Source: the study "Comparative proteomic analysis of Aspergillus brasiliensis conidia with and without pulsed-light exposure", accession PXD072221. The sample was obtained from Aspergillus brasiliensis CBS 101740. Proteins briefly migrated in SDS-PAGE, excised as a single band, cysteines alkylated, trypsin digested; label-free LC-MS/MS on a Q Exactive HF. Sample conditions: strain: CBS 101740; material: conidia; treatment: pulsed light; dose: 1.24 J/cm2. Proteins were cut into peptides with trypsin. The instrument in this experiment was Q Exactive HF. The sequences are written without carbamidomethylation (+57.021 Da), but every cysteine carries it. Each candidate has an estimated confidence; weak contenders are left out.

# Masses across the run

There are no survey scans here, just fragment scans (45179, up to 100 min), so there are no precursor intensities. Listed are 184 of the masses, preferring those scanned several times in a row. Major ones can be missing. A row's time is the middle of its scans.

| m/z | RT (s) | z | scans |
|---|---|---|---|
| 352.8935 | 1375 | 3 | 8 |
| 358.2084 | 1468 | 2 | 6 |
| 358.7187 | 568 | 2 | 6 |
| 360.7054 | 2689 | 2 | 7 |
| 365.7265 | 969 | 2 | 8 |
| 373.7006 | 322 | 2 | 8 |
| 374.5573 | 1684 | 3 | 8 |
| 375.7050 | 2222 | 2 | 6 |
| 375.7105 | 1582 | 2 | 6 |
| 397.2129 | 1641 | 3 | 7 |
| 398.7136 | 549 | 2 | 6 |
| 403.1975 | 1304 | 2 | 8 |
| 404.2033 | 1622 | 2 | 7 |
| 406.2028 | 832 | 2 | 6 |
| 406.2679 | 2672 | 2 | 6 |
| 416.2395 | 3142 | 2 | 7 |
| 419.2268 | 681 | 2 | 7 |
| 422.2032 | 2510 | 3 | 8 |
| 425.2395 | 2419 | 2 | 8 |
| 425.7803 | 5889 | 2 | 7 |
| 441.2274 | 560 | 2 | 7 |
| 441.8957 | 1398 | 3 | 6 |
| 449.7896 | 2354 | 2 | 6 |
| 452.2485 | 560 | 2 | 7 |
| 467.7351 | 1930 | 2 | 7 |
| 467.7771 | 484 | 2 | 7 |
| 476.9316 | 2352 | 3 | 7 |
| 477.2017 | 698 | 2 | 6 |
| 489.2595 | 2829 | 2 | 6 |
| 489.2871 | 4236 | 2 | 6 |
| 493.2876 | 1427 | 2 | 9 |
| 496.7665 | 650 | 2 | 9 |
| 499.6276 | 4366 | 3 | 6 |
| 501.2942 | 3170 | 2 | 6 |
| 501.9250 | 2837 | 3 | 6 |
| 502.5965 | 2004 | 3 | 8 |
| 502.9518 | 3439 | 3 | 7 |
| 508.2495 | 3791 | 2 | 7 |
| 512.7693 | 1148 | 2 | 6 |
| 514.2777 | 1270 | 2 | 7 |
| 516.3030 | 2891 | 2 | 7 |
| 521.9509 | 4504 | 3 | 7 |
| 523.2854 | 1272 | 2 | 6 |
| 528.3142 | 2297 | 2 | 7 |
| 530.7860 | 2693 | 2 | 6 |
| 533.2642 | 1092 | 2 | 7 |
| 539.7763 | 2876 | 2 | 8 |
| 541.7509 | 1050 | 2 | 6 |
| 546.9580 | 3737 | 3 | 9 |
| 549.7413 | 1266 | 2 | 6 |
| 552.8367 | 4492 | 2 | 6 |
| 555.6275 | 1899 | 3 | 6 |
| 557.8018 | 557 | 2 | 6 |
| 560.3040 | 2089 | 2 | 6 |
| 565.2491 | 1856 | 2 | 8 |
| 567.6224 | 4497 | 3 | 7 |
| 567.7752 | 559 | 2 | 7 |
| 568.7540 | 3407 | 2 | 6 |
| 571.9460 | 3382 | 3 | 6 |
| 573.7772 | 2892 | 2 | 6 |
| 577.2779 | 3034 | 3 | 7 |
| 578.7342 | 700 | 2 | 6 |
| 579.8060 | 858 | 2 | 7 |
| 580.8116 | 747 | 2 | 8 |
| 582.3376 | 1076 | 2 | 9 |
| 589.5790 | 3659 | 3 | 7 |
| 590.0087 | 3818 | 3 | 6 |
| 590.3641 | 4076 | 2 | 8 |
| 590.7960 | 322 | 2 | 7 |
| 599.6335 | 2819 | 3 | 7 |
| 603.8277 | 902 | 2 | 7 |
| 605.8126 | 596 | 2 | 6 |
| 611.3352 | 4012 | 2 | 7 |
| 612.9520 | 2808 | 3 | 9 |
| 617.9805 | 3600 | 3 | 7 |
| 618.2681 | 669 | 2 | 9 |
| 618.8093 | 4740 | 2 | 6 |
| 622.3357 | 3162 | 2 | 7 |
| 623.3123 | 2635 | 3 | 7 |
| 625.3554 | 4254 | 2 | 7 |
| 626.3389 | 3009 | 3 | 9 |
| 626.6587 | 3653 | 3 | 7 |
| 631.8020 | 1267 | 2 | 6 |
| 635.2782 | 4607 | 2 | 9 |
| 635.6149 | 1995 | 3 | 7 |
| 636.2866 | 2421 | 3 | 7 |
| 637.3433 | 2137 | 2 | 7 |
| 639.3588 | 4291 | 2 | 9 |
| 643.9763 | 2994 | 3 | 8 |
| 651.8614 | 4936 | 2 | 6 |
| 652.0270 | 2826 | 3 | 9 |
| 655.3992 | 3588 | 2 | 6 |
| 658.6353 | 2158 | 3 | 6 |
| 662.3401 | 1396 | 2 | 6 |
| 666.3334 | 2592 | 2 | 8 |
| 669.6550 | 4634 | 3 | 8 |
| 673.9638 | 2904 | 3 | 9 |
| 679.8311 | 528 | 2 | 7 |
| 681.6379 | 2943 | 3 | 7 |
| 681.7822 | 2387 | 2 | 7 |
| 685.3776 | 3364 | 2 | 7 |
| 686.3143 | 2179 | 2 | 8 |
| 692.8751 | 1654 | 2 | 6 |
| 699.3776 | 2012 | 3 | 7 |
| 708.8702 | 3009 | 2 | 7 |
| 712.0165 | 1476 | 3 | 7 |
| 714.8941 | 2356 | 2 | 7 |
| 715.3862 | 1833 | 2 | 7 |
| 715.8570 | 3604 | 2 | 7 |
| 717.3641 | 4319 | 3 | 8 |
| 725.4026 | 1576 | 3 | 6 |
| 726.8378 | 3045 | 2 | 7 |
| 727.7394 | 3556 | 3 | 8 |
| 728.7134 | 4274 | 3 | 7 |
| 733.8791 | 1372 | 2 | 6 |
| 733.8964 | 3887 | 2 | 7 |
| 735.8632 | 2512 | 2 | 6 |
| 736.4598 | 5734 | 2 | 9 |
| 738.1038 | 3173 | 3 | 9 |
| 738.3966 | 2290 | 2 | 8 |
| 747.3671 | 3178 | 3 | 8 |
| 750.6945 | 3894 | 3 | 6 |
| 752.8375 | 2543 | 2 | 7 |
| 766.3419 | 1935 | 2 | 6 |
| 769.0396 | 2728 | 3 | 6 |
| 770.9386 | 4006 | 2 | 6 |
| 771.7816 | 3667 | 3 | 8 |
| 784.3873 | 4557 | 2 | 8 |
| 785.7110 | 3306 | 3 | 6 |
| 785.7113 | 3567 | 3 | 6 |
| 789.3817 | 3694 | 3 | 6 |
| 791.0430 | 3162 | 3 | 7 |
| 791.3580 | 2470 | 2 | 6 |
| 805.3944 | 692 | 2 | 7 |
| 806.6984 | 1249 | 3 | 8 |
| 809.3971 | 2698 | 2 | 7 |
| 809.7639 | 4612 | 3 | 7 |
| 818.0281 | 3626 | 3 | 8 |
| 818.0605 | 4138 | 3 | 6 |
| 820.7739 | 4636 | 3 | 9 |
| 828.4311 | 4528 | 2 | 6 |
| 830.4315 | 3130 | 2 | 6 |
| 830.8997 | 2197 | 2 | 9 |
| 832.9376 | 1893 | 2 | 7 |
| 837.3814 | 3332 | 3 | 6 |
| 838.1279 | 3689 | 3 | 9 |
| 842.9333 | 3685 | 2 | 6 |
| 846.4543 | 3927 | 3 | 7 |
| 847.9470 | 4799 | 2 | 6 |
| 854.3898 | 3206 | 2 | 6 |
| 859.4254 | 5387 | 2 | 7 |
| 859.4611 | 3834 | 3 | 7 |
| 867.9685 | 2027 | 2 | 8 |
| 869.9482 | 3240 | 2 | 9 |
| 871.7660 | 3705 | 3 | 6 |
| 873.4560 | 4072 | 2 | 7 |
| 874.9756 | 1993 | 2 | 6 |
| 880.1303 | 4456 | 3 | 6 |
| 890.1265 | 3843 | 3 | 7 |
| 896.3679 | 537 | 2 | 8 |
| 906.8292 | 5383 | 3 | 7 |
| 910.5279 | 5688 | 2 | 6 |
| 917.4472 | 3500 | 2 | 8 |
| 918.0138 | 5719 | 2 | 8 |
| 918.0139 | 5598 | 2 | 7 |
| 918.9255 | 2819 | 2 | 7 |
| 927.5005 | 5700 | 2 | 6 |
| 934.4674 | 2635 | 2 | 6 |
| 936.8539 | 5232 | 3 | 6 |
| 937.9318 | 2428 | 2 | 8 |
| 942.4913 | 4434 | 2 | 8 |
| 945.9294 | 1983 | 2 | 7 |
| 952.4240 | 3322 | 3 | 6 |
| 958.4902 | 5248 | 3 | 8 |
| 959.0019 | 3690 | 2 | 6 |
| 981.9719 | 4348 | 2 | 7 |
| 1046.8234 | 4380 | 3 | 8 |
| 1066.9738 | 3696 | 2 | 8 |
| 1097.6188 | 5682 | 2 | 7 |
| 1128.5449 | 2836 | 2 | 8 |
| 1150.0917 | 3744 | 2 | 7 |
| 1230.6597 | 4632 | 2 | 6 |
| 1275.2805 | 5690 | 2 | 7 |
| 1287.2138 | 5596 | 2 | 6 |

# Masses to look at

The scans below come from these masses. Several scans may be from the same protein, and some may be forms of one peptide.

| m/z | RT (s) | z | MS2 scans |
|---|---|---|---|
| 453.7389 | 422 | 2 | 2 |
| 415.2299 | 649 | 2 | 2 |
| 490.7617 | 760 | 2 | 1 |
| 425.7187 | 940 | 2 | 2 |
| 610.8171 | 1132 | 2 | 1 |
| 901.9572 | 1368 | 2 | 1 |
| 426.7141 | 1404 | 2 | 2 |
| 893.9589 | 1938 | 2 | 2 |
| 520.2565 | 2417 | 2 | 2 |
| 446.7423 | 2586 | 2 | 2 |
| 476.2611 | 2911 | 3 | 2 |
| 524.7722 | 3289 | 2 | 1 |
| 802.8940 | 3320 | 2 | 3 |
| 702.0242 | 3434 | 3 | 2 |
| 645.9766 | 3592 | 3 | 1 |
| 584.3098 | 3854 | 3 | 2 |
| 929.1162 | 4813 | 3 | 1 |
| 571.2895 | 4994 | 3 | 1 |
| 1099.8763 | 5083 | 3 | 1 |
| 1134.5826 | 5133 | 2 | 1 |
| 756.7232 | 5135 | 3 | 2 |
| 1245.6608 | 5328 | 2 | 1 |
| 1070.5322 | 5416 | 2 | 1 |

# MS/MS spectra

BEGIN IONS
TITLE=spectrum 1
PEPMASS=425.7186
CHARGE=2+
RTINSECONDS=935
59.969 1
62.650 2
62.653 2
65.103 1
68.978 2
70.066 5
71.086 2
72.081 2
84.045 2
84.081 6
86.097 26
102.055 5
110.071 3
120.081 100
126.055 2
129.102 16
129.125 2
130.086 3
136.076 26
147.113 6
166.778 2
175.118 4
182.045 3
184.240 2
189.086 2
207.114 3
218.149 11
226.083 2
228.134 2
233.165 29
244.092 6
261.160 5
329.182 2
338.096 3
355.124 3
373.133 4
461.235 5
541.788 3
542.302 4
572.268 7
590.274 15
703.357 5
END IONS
Top candidate: FLENEAK, 99%
Source protein: 6-phosphogluconate dehydrogenase, decarboxylating (ASPBRDRAFT_70964, A0A1L9V0W5)
Fragment assignments:
ion	m/z
immonium E-H2O	84.045
immonium K-NH3	84.081
immonium L/I	86.097
immonium E	102.055
immonium F	120.081
y1-H2O	129.102
y1-NH3	130.086
y1	147.113
y2	218.149
int EN-H2O	226.083
a2	233.165
int EN	244.092
b2	261.160
y3-H2O	329.182
int ENE-H2O	355.124
int ENE	373.133
y4	461.235
y5-H2O	572.268
y5	590.274
y6	703.357

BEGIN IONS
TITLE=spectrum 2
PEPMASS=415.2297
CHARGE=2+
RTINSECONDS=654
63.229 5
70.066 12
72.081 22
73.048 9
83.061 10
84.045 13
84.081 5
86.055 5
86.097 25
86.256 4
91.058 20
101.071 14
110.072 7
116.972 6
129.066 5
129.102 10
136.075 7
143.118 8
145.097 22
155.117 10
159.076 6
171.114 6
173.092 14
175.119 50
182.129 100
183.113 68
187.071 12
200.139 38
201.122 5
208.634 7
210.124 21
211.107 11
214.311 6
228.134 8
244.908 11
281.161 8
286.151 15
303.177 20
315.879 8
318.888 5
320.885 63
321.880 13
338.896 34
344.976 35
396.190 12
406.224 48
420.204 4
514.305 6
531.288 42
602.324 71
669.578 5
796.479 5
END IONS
Top candidate: QVADIQR, 70%
Source protein: Thiamine-binding protein domain-containing protein (ASPBRDRAFT_37067, A0A1L9V1Q7), if the peptide is right
Fragment assignments:
ion	m/z
immonium V	72.081
immonium Q-NH3	84.045
immonium L/I	86.097
a1	101.071
int VA-CO	143.118
int AD-CO	159.076
int VA	171.114
y1	175.119
int AD	187.071
a2	200.139
b2-H2O	210.124
b2-NH3	211.107
b2	228.134
b3-H2O	281.161
y2-NH3	286.151
y2	303.177
b4-H2O	396.190
p-H2O^2	406.224
y4	531.288
y5	602.324

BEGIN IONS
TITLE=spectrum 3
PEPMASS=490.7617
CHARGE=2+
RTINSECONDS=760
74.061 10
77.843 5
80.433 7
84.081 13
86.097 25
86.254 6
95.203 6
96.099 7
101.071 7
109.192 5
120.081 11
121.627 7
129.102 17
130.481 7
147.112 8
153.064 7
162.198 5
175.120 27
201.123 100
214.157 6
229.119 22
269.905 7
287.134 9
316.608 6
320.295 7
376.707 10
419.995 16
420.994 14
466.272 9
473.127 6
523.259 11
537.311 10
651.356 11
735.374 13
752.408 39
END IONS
Top candidate: DITNAYRK, 99%
Source protein: 6-phosphogluconate dehydrogenase, decarboxylating (ASPBRDRAFT_70964, A0A1L9V0W5)
Fragment assignments:
ion	m/z
immonium T	74.061
immonium K-NH3	84.081
immonium L/I	86.097
y1-H2O	129.102
y1	147.112
a2	201.123
b2	229.119
int TNA	287.134
y6^2	376.707
y3	466.272
y4	537.311
y5	651.356
y6-NH3	735.374
y6	752.408

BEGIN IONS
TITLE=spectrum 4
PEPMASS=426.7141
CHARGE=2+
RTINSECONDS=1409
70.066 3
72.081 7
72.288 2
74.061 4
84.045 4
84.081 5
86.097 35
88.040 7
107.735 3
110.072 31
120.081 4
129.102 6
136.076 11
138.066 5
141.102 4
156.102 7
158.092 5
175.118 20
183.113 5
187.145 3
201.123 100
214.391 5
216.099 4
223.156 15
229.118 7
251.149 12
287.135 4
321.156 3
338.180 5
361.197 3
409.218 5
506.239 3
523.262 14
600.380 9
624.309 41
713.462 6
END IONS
Relative to scan 3, this peptide measures about 128.10 Da lighter. Recurring here: that scan's b2. Shifted by that mass: that scan's y3 to 338.180 (y2 here), y4 to 409.218 (y3 here), y5 to 523.262 (y4 here), y6 to 624.309 (y5 here).
Top candidate: DITNAYR, 99%
Source protein: 6-phosphogluconate dehydrogenase, decarboxylating (ASPBRDRAFT_70964, A0A1L9V0W5)
Fragment assignments:
ion	m/z
immonium T	74.061
immonium L/I	86.097
a1	88.040
immonium Y	136.076
y1-NH3	158.092
y1	175.118
a2	201.123
int TN	216.099
b2	229.118
int TNA	287.135
y2-NH3	321.156
y2	338.180
y3	409.218
y4-NH3	506.239
y4	523.262
y5	624.309

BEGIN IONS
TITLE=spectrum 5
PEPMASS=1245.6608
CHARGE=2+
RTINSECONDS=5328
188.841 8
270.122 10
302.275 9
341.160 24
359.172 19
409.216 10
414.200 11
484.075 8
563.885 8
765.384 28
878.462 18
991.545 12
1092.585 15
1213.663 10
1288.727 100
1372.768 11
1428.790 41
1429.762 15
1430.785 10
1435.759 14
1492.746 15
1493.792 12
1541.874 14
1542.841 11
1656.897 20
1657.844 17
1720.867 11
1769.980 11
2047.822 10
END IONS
Top candidate: WTAINALDLGM(ox)PVTLIGEAVFSR, 90%
Source protein: 6-phosphogluconate dehydrogenase, decarboxylating (ASPBRDRAFT_70964, A0A1L9V0W5)
Fragment assignments:
ion	m/z
b2-H2O	270.122
b3-H2O	341.160
b3	359.172
y3	409.216
y7	765.384
y8	878.462
y9	991.545
y10	1092.585
y12	1288.727
y13	1435.759
y14	1492.746
y16	1720.867

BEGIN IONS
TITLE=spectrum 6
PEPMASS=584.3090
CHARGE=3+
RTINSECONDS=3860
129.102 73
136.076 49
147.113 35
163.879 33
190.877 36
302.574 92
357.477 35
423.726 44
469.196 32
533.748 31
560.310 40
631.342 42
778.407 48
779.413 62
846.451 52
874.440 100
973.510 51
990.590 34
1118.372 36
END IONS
Top candidate: LDGRVDAFVFAGGIGEK, 90%
Source protein: Probable acetate kinase (ASPBRDRAFT_51827, A0A1L9UX41)
Fragment assignments:
ion	m/z
y1-H2O	129.102
y1	147.113
y6	560.310
y7	631.342
y8	778.407
a8	846.451
b8	874.440
b9	973.510

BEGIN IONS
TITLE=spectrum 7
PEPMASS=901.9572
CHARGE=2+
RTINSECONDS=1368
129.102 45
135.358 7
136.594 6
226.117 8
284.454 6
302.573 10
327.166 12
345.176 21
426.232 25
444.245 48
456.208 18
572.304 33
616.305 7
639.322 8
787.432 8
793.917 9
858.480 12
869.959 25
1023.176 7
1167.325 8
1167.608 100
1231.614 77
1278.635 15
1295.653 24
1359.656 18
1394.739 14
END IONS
Top candidate: TDKVQPM(ox)EANIASVQR, 90%
Source protein: Thiamine-binding protein domain-containing protein (ASPBRDRAFT_37067, A0A1L9V1Q7)
Fragment assignments:
ion	m/z
int QP	226.117
b3-H2O	327.166
b3	345.176
b4-H2O	426.232
b4	444.245
b5	572.304
y11^2	616.305
y7	787.432
y14^2	793.917
y8	858.480
p-CH4SO^2	869.959
y11-CH4SO	1167.608
y11	1231.614
y12	1359.656
y13-CH4SO	1394.739

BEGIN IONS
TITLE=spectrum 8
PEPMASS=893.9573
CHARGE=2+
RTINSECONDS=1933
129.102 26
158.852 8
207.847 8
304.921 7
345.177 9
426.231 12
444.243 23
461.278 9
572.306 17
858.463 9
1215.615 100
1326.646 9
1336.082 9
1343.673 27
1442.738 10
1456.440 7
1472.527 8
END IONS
Against scan 7, the neutral mass is about 16.00 Da lighter. Shared peaks include scan 7's b3, b4 and b5. Moved by the same mass: that scan's y11 to 1215.615, y12 to 1343.673.
Top candidate: TDKVQPMEANIASVQR, 90%
Source protein: Thiamine-binding protein domain-containing protein (ASPBRDRAFT_37067, A0A1L9V1Q7)
Fragment assignments:
ion	m/z
b3	345.177
b4-H2O	426.231
b4	444.243
b5	572.306
y11	1215.615
y12-NH3	1326.646
y12	1343.673
y13	1442.738

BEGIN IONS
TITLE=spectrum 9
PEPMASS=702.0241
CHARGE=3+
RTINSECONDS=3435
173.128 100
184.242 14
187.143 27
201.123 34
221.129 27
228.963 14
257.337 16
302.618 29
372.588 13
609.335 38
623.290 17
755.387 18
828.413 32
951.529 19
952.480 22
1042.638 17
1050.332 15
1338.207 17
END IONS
Top candidate: SITFFDSAFHQTLPEHVK, 60%
Source protein: Probable acetate kinase (ASPBRDRAFT_51827, A0A1L9UX41), if the peptide is right
Fragment assignments:
ion	m/z
a2	173.128
b2	201.123
y5	609.335
y14^2	828.413
y8	951.529
y16^2	952.480

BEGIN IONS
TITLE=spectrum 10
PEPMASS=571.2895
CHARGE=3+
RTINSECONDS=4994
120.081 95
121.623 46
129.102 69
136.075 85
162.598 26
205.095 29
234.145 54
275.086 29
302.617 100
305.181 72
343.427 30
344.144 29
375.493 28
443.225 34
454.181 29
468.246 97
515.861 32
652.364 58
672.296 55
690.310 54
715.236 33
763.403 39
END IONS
Top candidate: QAFIDDLEQALYASK, 90%
Source protein: 6-phosphogluconate dehydrogenase, decarboxylating (ASPBRDRAFT_70964, A0A1L9V0W5)
Fragment assignments:
ion	m/z
immonium F	120.081
y1-H2O	129.102
immonium Y	136.075
y2	234.145
y3	305.181
int IDD	344.144
b4-NH3	443.225
y4	468.246
y6	652.364
b6-H2O	672.296
b6	690.310
y7-NH3	763.403

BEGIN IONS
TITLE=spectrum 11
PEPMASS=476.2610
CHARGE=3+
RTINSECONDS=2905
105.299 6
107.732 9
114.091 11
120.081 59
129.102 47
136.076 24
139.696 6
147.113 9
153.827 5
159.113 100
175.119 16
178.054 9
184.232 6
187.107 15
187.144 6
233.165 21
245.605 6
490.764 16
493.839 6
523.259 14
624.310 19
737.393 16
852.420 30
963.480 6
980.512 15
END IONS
Compared with scan 4, this peptide measures about 574.35 Da heavier. Recurring here: that scan's y1, y4 and y5.
Top candidate: SVFLKDITNAYR, 99%
Source protein: 6-phosphogluconate dehydrogenase, decarboxylating (ASPBRDRAFT_70964, A0A1L9V0W5)
Fragment assignments:
ion	m/z
immonium F	120.081
immonium Y	136.076
a2	159.113
y1	175.119
b2	187.107
y8^2	490.764
y4	523.259
y5	624.310
y6	737.393
y7	852.420
y8-NH3	963.480
y8	980.512

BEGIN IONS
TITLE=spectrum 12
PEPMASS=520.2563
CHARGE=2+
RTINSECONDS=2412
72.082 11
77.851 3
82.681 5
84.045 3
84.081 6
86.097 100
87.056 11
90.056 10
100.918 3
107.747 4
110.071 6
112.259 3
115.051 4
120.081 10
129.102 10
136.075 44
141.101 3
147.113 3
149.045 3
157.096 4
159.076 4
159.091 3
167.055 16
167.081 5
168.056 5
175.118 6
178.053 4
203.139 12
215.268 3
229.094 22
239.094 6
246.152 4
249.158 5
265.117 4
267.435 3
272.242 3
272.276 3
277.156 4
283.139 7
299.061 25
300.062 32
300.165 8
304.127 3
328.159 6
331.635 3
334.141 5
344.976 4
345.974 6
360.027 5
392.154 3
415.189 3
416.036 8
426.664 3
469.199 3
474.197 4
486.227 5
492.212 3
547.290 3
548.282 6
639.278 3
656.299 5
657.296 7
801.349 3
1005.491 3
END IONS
Top candidate: GGNVSASTYIA, 99%
Source protein: 6-phosphogluconate dehydrogenase, decarboxylating (ASPBRDRAFT_70964, A0A1L9V0W5)
Fragment assignments:
ion	m/z
immonium V	72.082
immonium L/I	86.097
a2	87.056
y1	90.056
b2	115.051
immonium Y	136.075
int SA	159.076
y2	203.139
b3	229.094
int YI-CO	249.158
int TY	265.117
int YI	277.156
a4	300.165
b4	328.159
b5	415.189
b6-NH3	469.199
b6	486.227
b8-H2O	656.299
b8-NH3	657.296

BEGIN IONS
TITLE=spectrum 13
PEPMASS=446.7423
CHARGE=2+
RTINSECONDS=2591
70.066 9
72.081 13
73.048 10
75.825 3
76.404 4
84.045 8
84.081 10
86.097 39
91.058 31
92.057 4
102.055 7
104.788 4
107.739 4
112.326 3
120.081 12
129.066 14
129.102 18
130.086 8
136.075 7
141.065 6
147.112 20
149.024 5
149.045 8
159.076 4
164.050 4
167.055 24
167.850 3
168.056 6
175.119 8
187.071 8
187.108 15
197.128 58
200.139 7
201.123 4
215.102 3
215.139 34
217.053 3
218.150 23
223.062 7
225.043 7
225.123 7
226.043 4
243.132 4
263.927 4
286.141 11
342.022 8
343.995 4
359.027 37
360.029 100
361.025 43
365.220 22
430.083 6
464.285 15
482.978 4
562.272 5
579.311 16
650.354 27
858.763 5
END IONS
Top candidate: EIADVFAK, 99%
Source protein: 6-phosphogluconate dehydrogenase, decarboxylating (ASPBRDRAFT_70964, A0A1L9V0W5)
Fragment assignments:
ion	m/z
immonium V	72.081
immonium E-H2O	84.045
immonium K-NH3	84.081
immonium L/I	86.097
a1	102.055
immonium F	120.081
y1-H2O	129.102
y1-NH3	130.086
y1	147.112
y2-H2O	200.139
y2-NH3	201.123
a2	215.139
y2	218.150
b2-H2O	225.123
b2	243.132
int ADV	286.141
y3	365.220
y4	464.285
y5	579.311
y6	650.354

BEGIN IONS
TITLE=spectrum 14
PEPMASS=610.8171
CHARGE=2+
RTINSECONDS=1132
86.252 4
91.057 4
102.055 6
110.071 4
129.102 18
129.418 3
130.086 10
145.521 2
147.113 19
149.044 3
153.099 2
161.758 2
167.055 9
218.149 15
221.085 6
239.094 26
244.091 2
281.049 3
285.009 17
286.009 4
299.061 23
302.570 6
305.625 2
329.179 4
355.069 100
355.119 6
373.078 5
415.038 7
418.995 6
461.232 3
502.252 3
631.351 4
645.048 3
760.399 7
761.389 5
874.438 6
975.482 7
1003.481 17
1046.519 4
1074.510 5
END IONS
Relative to scan 1, this peptide measures about 370.20 Da heavier. Recurring here: that scan's y1, y2 and y4. Shifted by that mass: scan 1's b2 to 631.351 (b5 here).
Top candidate: VDRFLENEAK, 99%
Source protein: 6-phosphogluconate dehydrogenase, decarboxylating (ASPBRDRAFT_70964, A0A1L9V0W5)
Fragment assignments:
ion	m/z
immonium E	102.055
y1-H2O	129.102
y1-NH3	130.086
y1	147.113
y2	218.149
y3-H2O	329.179
y4	461.232
b8^2	502.252
b5	631.351
b6	760.399
b7	874.438
a8	975.482
b8	1003.481
a9	1046.519
b9	1074.510

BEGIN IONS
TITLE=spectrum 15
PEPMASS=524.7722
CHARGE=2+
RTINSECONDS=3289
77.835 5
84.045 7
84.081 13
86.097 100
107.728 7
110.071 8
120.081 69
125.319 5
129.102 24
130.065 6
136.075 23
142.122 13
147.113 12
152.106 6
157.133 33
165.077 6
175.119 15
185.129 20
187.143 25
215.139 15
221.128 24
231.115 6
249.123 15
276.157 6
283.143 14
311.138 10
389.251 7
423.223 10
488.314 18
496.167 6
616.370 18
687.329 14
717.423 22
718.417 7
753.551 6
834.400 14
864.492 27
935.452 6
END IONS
Top candidate: LTFYTFEK, 99%
Source protein: Probable acetate kinase (ASPBRDRAFT_51827, A0A1L9UX41)
Fragment assignments:
ion	m/z
immonium E-H2O	84.045
immonium K-NH3	84.081
immonium L/I	86.097
immonium F	120.081
y1-H2O	129.102
immonium Y	136.075
y1	147.113
a2	187.143
b2	215.139
int TF-CO	221.128
int TF-H2O	231.115
int TF	249.123
y2	276.157
int FY-CO	283.143
int FY	311.138
y3	423.223
y5	687.329
y6	834.400
y7	935.452

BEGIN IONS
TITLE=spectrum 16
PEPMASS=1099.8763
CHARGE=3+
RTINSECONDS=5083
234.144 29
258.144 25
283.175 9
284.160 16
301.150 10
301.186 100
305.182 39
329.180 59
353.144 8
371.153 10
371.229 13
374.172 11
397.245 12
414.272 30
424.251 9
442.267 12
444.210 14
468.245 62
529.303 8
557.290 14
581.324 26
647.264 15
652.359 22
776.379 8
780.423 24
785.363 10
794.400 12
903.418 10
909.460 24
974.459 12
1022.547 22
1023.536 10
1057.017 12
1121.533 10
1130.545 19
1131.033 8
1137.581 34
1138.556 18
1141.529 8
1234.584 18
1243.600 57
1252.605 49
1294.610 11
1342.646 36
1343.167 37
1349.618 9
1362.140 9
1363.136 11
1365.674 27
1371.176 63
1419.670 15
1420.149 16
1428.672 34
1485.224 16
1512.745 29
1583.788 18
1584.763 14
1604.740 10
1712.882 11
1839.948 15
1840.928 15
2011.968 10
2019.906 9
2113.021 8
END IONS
Against scan 10, this peptide measures about 1585.76 Da heavier. Shared peaks include that scan's y2, y3, y4 and y6.
Top candidate: ASGLLDGPTPEFTGDKQAFIDDLEQALYASK, 99%
Source protein: 6-phosphogluconate dehydrogenase, decarboxylating (ASPBRDRAFT_70964, A0A1L9V0W5)
Fragment assignments:
ion	m/z
y2	234.144
int SGL	258.144
int GDK	301.150
a4	301.186
y3	305.182
b4	329.180
int DGPT	371.153
int SGLL	371.229
int PEF	374.172
a5	414.272
b5-H2O	424.251
b5	442.267
y4	468.245
b6	557.290
y5	581.324
int PEFTGD	647.264
y6	652.359
y7	780.423
b16-NH3^2	785.363
b9-H2O	794.400
b10	909.460
y9	1022.547
y19^2	1057.017
y20-H2O^2	1121.533
y20^2	1130.545
y10	1137.581
b22^2	1138.556
y11-H2O	1234.584
y22^2	1243.600
y11	1252.605
y24^2	1342.646
y25-H2O^2	1362.140
y12	1365.674
y25^2	1371.176
y26-H2O^2	1419.670
y26-NH3^2	1420.149
y26^2	1428.672
y27^2	1485.224
y13	1512.745
y14	1583.788
y16	1839.948
y18	2011.968
y19	2113.021

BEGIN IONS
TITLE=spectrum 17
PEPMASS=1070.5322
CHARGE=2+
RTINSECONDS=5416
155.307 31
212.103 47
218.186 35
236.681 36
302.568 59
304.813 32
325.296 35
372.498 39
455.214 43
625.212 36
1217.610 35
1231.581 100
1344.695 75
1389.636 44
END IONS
Top candidate: NPDLENLLFDEFFNTAIK, 60%
Source protein: 6-phosphogluconate dehydrogenase, decarboxylating (ASPBRDRAFT_70964, A0A1L9V0W5), if the peptide is right
Fragment assignments:
ion	m/z
b2	212.103
int PDLE	455.214
y10	1231.581
y11	1344.695

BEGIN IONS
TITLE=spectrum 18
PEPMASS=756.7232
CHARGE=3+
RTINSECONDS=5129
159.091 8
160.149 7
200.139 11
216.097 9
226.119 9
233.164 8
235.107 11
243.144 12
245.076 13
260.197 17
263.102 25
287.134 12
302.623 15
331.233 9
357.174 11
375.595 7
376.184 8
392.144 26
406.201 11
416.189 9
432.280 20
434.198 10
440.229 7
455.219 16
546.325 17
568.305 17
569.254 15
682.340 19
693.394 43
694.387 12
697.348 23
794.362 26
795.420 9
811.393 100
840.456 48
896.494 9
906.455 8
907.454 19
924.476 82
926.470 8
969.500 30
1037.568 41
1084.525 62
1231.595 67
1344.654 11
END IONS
Top candidate: KNPDLENLLFDEFFNTAIK, 99%
Source protein: 6-phosphogluconate dehydrogenase, decarboxylating (ASPBRDRAFT_70964, A0A1L9V0W5)
Fragment assignments:
ion	m/z
int NT	216.097
b2-NH3	226.119
int FD-CO	235.107
b2	243.144
int DE	245.076
y2	260.197
int FD	263.102
int NTA	287.134
y3	331.233
int LEN	357.174
int LFD	376.184
int FDE	392.144
b7^2	406.201
y4	432.280
b4	455.219
y5	546.325
b5	568.305
int PDLEN	569.254
int PDLENL	682.340
y6	693.394
b6	697.348
b7-NH3	794.362
b7	811.393
y7	840.456
b8-H2O	906.455
b8-NH3	907.454
b8	924.476
y8	969.500
b9	1037.568
y9	1084.525
y10	1231.595

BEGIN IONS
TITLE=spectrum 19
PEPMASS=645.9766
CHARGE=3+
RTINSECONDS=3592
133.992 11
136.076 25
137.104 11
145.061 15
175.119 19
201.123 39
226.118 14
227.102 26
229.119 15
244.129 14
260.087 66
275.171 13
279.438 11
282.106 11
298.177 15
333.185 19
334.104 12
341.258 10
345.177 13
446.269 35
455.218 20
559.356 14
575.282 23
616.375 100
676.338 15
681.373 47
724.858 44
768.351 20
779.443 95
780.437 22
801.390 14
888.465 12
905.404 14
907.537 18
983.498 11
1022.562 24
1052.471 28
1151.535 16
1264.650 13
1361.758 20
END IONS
Top candidate: SGDIDPSLVFHYTNDAGK, 99%
Source protein: Probable acetate kinase (ASPBRDRAFT_51827, A0A1L9UX41)
Fragment assignments:
ion	m/z
immonium Y	136.076
b2	145.061
b3	260.087
y3	275.171
int PSL	298.177
y12^2	676.338
int PSLVFH	681.373
y13^2	724.858
y7	768.351
y8	905.404
y9	1052.471
y10	1151.535
y11	1264.650

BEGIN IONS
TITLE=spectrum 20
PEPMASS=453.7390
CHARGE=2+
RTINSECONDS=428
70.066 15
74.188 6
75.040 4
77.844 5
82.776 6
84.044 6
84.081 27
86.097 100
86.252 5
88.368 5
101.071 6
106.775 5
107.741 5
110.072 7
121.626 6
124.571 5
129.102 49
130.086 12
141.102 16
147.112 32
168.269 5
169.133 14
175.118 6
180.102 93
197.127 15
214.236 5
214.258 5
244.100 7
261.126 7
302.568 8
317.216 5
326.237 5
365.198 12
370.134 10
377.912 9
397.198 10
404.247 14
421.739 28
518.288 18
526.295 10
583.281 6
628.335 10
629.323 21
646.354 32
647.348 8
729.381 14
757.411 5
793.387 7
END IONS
Top candidate: LM(ox)QNSGLK, 99%
Source protein: Thiamine-binding protein domain-containing protein (ASPBRDRAFT_37067, A0A1L9V1Q7)
Fragment assignments:
ion	m/z
immonium Q-NH3	84.044
immonium K-NH3	84.081
immonium L/I	86.097
immonium Q	101.071
y1-H2O	129.102
y1-NH3	130.086
y1	147.112
b2-CH4SO	197.127
b2	261.126
y3	317.216
y7-CH4SO^2	365.198
y7^2	397.198
y4	404.247
p-CH4SO^2	421.739
y5	518.288
b6-CH4SO	583.281
y6-H2O	628.335
y6-NH3	629.323
y6	646.354
y7	793.387

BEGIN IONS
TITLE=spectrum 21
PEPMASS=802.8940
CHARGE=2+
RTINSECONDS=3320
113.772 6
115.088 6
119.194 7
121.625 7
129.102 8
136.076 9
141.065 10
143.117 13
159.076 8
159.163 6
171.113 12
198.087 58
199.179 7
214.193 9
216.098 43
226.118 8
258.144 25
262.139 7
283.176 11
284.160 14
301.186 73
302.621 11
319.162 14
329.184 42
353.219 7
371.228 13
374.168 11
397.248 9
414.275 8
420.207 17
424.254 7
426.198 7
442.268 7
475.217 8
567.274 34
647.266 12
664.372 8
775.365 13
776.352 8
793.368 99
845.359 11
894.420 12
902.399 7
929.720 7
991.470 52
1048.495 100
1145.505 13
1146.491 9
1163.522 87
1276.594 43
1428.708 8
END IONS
Top candidate: ASGLLDGPTPEFTGDK, 99%
Source protein: 6-phosphogluconate dehydrogenase, decarboxylating (ASPBRDRAFT_70964, A0A1L9V0W5)
Fragment assignments:
ion	m/z
y1-H2O	129.102
b2-H2O	141.065
int GL-CO	143.117
b2	159.076
int GL	171.113
b3-H2O	198.087
b3	216.098
int SGL	258.144
y2	262.139
a4	301.186
y3	319.162
b4	329.184
int SGLL	371.228
y4	420.207
b5-H2O	424.254
b5	442.268
int TPEF	475.217
y5	567.274
int PEFTGD	647.266
y7-H2O	775.365
y7-NH3	776.352
y7	793.368
y8	894.420
y9	991.470
y10	1048.495
y11-H2O	1145.505
y11-NH3	1146.491
y11	1163.522
y12	1276.594
y14-H2O	1428.708

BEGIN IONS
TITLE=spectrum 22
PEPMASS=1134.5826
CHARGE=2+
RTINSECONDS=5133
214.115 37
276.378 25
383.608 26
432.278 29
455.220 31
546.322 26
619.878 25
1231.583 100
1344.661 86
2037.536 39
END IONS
The same neutral mass as scan 18, in a different charge state and at about the same time. Shared peaks include that scan's b4, y4, y5 and y10.
Top candidate: KNPDLENLLFDEFFNTAIK, 90%
Source protein: 6-phosphogluconate dehydrogenase, decarboxylating (ASPBRDRAFT_70964, A0A1L9V0W5)
Fragment assignments:
ion	m/z
y4	432.278
b4	455.220
y5	546.322
y10	1231.583
y11	1344.661

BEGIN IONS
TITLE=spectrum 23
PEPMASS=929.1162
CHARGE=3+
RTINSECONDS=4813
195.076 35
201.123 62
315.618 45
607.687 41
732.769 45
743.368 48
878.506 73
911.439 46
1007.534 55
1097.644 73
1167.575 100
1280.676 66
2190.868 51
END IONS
Top candidate: MVHNGIEYGDM(ox)QLICEAYDILKR isolated at M+1, 25% or M(ox)VHNGIEYGDMQLICEAYDILKR isolated at M+1, 25%
The doubt is over which residue is modified.
Source protein: 6-phosphogluconate dehydrogenase, decarboxylating (ASPBRDRAFT_70964, A0A1L9V0W5), if the peptide is right
Fragment assignments for the leading candidate:
ion	m/z
y7	878.506
y8	1007.534
y9	1167.575
y10	1280.676

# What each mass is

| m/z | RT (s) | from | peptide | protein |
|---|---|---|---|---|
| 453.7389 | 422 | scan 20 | LM(ox)QNSGLK | Thiamine-binding protein domain-containing protein (A0A1L9V1Q7) |
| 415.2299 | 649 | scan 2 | QVADIQR (uncertain) | Thiamine-binding protein domain-containing protein (A0A1L9V1Q7), if the peptide is right |
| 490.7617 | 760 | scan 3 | DITNAYRK | 6-phosphogluconate dehydrogenase, decarboxylating (A0A1L9V0W5) |
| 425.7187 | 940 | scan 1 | FLENEAK | 6-phosphogluconate dehydrogenase, decarboxylating (A0A1L9V0W5) |
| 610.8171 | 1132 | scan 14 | VDRFLENEAK | 6-phosphogluconate dehydrogenase, decarboxylating (A0A1L9V0W5) |
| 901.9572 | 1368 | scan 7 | TDKVQPM(ox)EANIASVQR | Thiamine-binding protein domain-containing protein (A0A1L9V1Q7) |
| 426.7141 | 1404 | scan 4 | DITNAYR | 6-phosphogluconate dehydrogenase, decarboxylating (A0A1L9V0W5) |
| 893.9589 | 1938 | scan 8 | TDKVQPMEANIASVQR | Thiamine-binding protein domain-containing protein (A0A1L9V1Q7) |
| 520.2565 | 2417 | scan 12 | GGNVSASTYIA | 6-phosphogluconate dehydrogenase, decarboxylating (A0A1L9V0W5) |
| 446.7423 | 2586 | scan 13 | EIADVFAK | 6-phosphogluconate dehydrogenase, decarboxylating (A0A1L9V0W5) |
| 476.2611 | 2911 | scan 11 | SVFLKDITNAYR | 6-phosphogluconate dehydrogenase, decarboxylating (A0A1L9V0W5) |
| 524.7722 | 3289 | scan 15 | LTFYTFEK | Probable acetate kinase (A0A1L9UX41) |
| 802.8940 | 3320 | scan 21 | ASGLLDGPTPEFTGDK | 6-phosphogluconate dehydrogenase, decarboxylating (A0A1L9V0W5) |
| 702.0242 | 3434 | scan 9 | SITFFDSAFHQTLPEHVK (uncertain) | Probable acetate kinase (A0A1L9UX41), if the peptide is right |
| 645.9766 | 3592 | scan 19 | SGDIDPSLVFHYTNDAGK | Probable acetate kinase (A0A1L9UX41) |
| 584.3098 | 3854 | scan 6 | LDGRVDAFVFAGGIGEK | Probable acetate kinase (A0A1L9UX41) |
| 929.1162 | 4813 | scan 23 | MVHNGIEYGDM(ox)QLICEAYDILKR isolated at M+1 (only a guess) | 6-phosphogluconate dehydrogenase, decarboxylating (A0A1L9V0W5), if the peptide is right |
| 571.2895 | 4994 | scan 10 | QAFIDDLEQALYASK | 6-phosphogluconate dehydrogenase, decarboxylating (A0A1L9V0W5) |
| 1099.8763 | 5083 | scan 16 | ASGLLDGPTPEFTGDKQAFIDDLEQALYASK | 6-phosphogluconate dehydrogenase, decarboxylating (A0A1L9V0W5) |
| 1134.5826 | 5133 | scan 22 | KNPDLENLLFDEFFNTAIK | 6-phosphogluconate dehydrogenase, decarboxylating (A0A1L9V0W5) |
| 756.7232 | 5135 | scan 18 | KNPDLENLLFDEFFNTAIK | 6-phosphogluconate dehydrogenase, decarboxylating (A0A1L9V0W5) |
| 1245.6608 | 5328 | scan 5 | WTAINALDLGM(ox)PVTLIGEAVFSR | 6-phosphogluconate dehydrogenase, decarboxylating (A0A1L9V0W5) |
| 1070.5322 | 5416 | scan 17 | NPDLENLLFDEFFNTAIK (uncertain) | 6-phosphogluconate dehydrogenase, decarboxylating (A0A1L9V0W5), if the peptide is right |

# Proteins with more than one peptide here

- Scans 1, 3, 4, 5, 10, 11, 12, 13, 14, 16, 18, 21 and 22: 12 peptides of 6-phosphogluconate dehydrogenase, decarboxylating (ASPBRDRAFT_70964, A0A1L9V0W5). These scans cover residues 59-68, 234-241, 285-307, 319-349, 388-418 and 498-508 of its 508 residues. Scans 17 and 23 may belong here too.
- Scans 6, 15 and 19: 3 peptides of Probable acetate kinase (ASPBRDRAFT_51827, A0A1L9UX41). These scans cover residues 18-25, 247-264 and 332-348 of its 417 residues. Scan 9 may belong here too.
- Scans 7, 8 and 20: 2 peptides of Thiamine-binding protein domain-containing protein (ASPBRDRAFT_37067, A0A1L9V1Q7). These scans cover residues 40-47 and 93-108 of its 112 residues. Scan 2 may belong here too.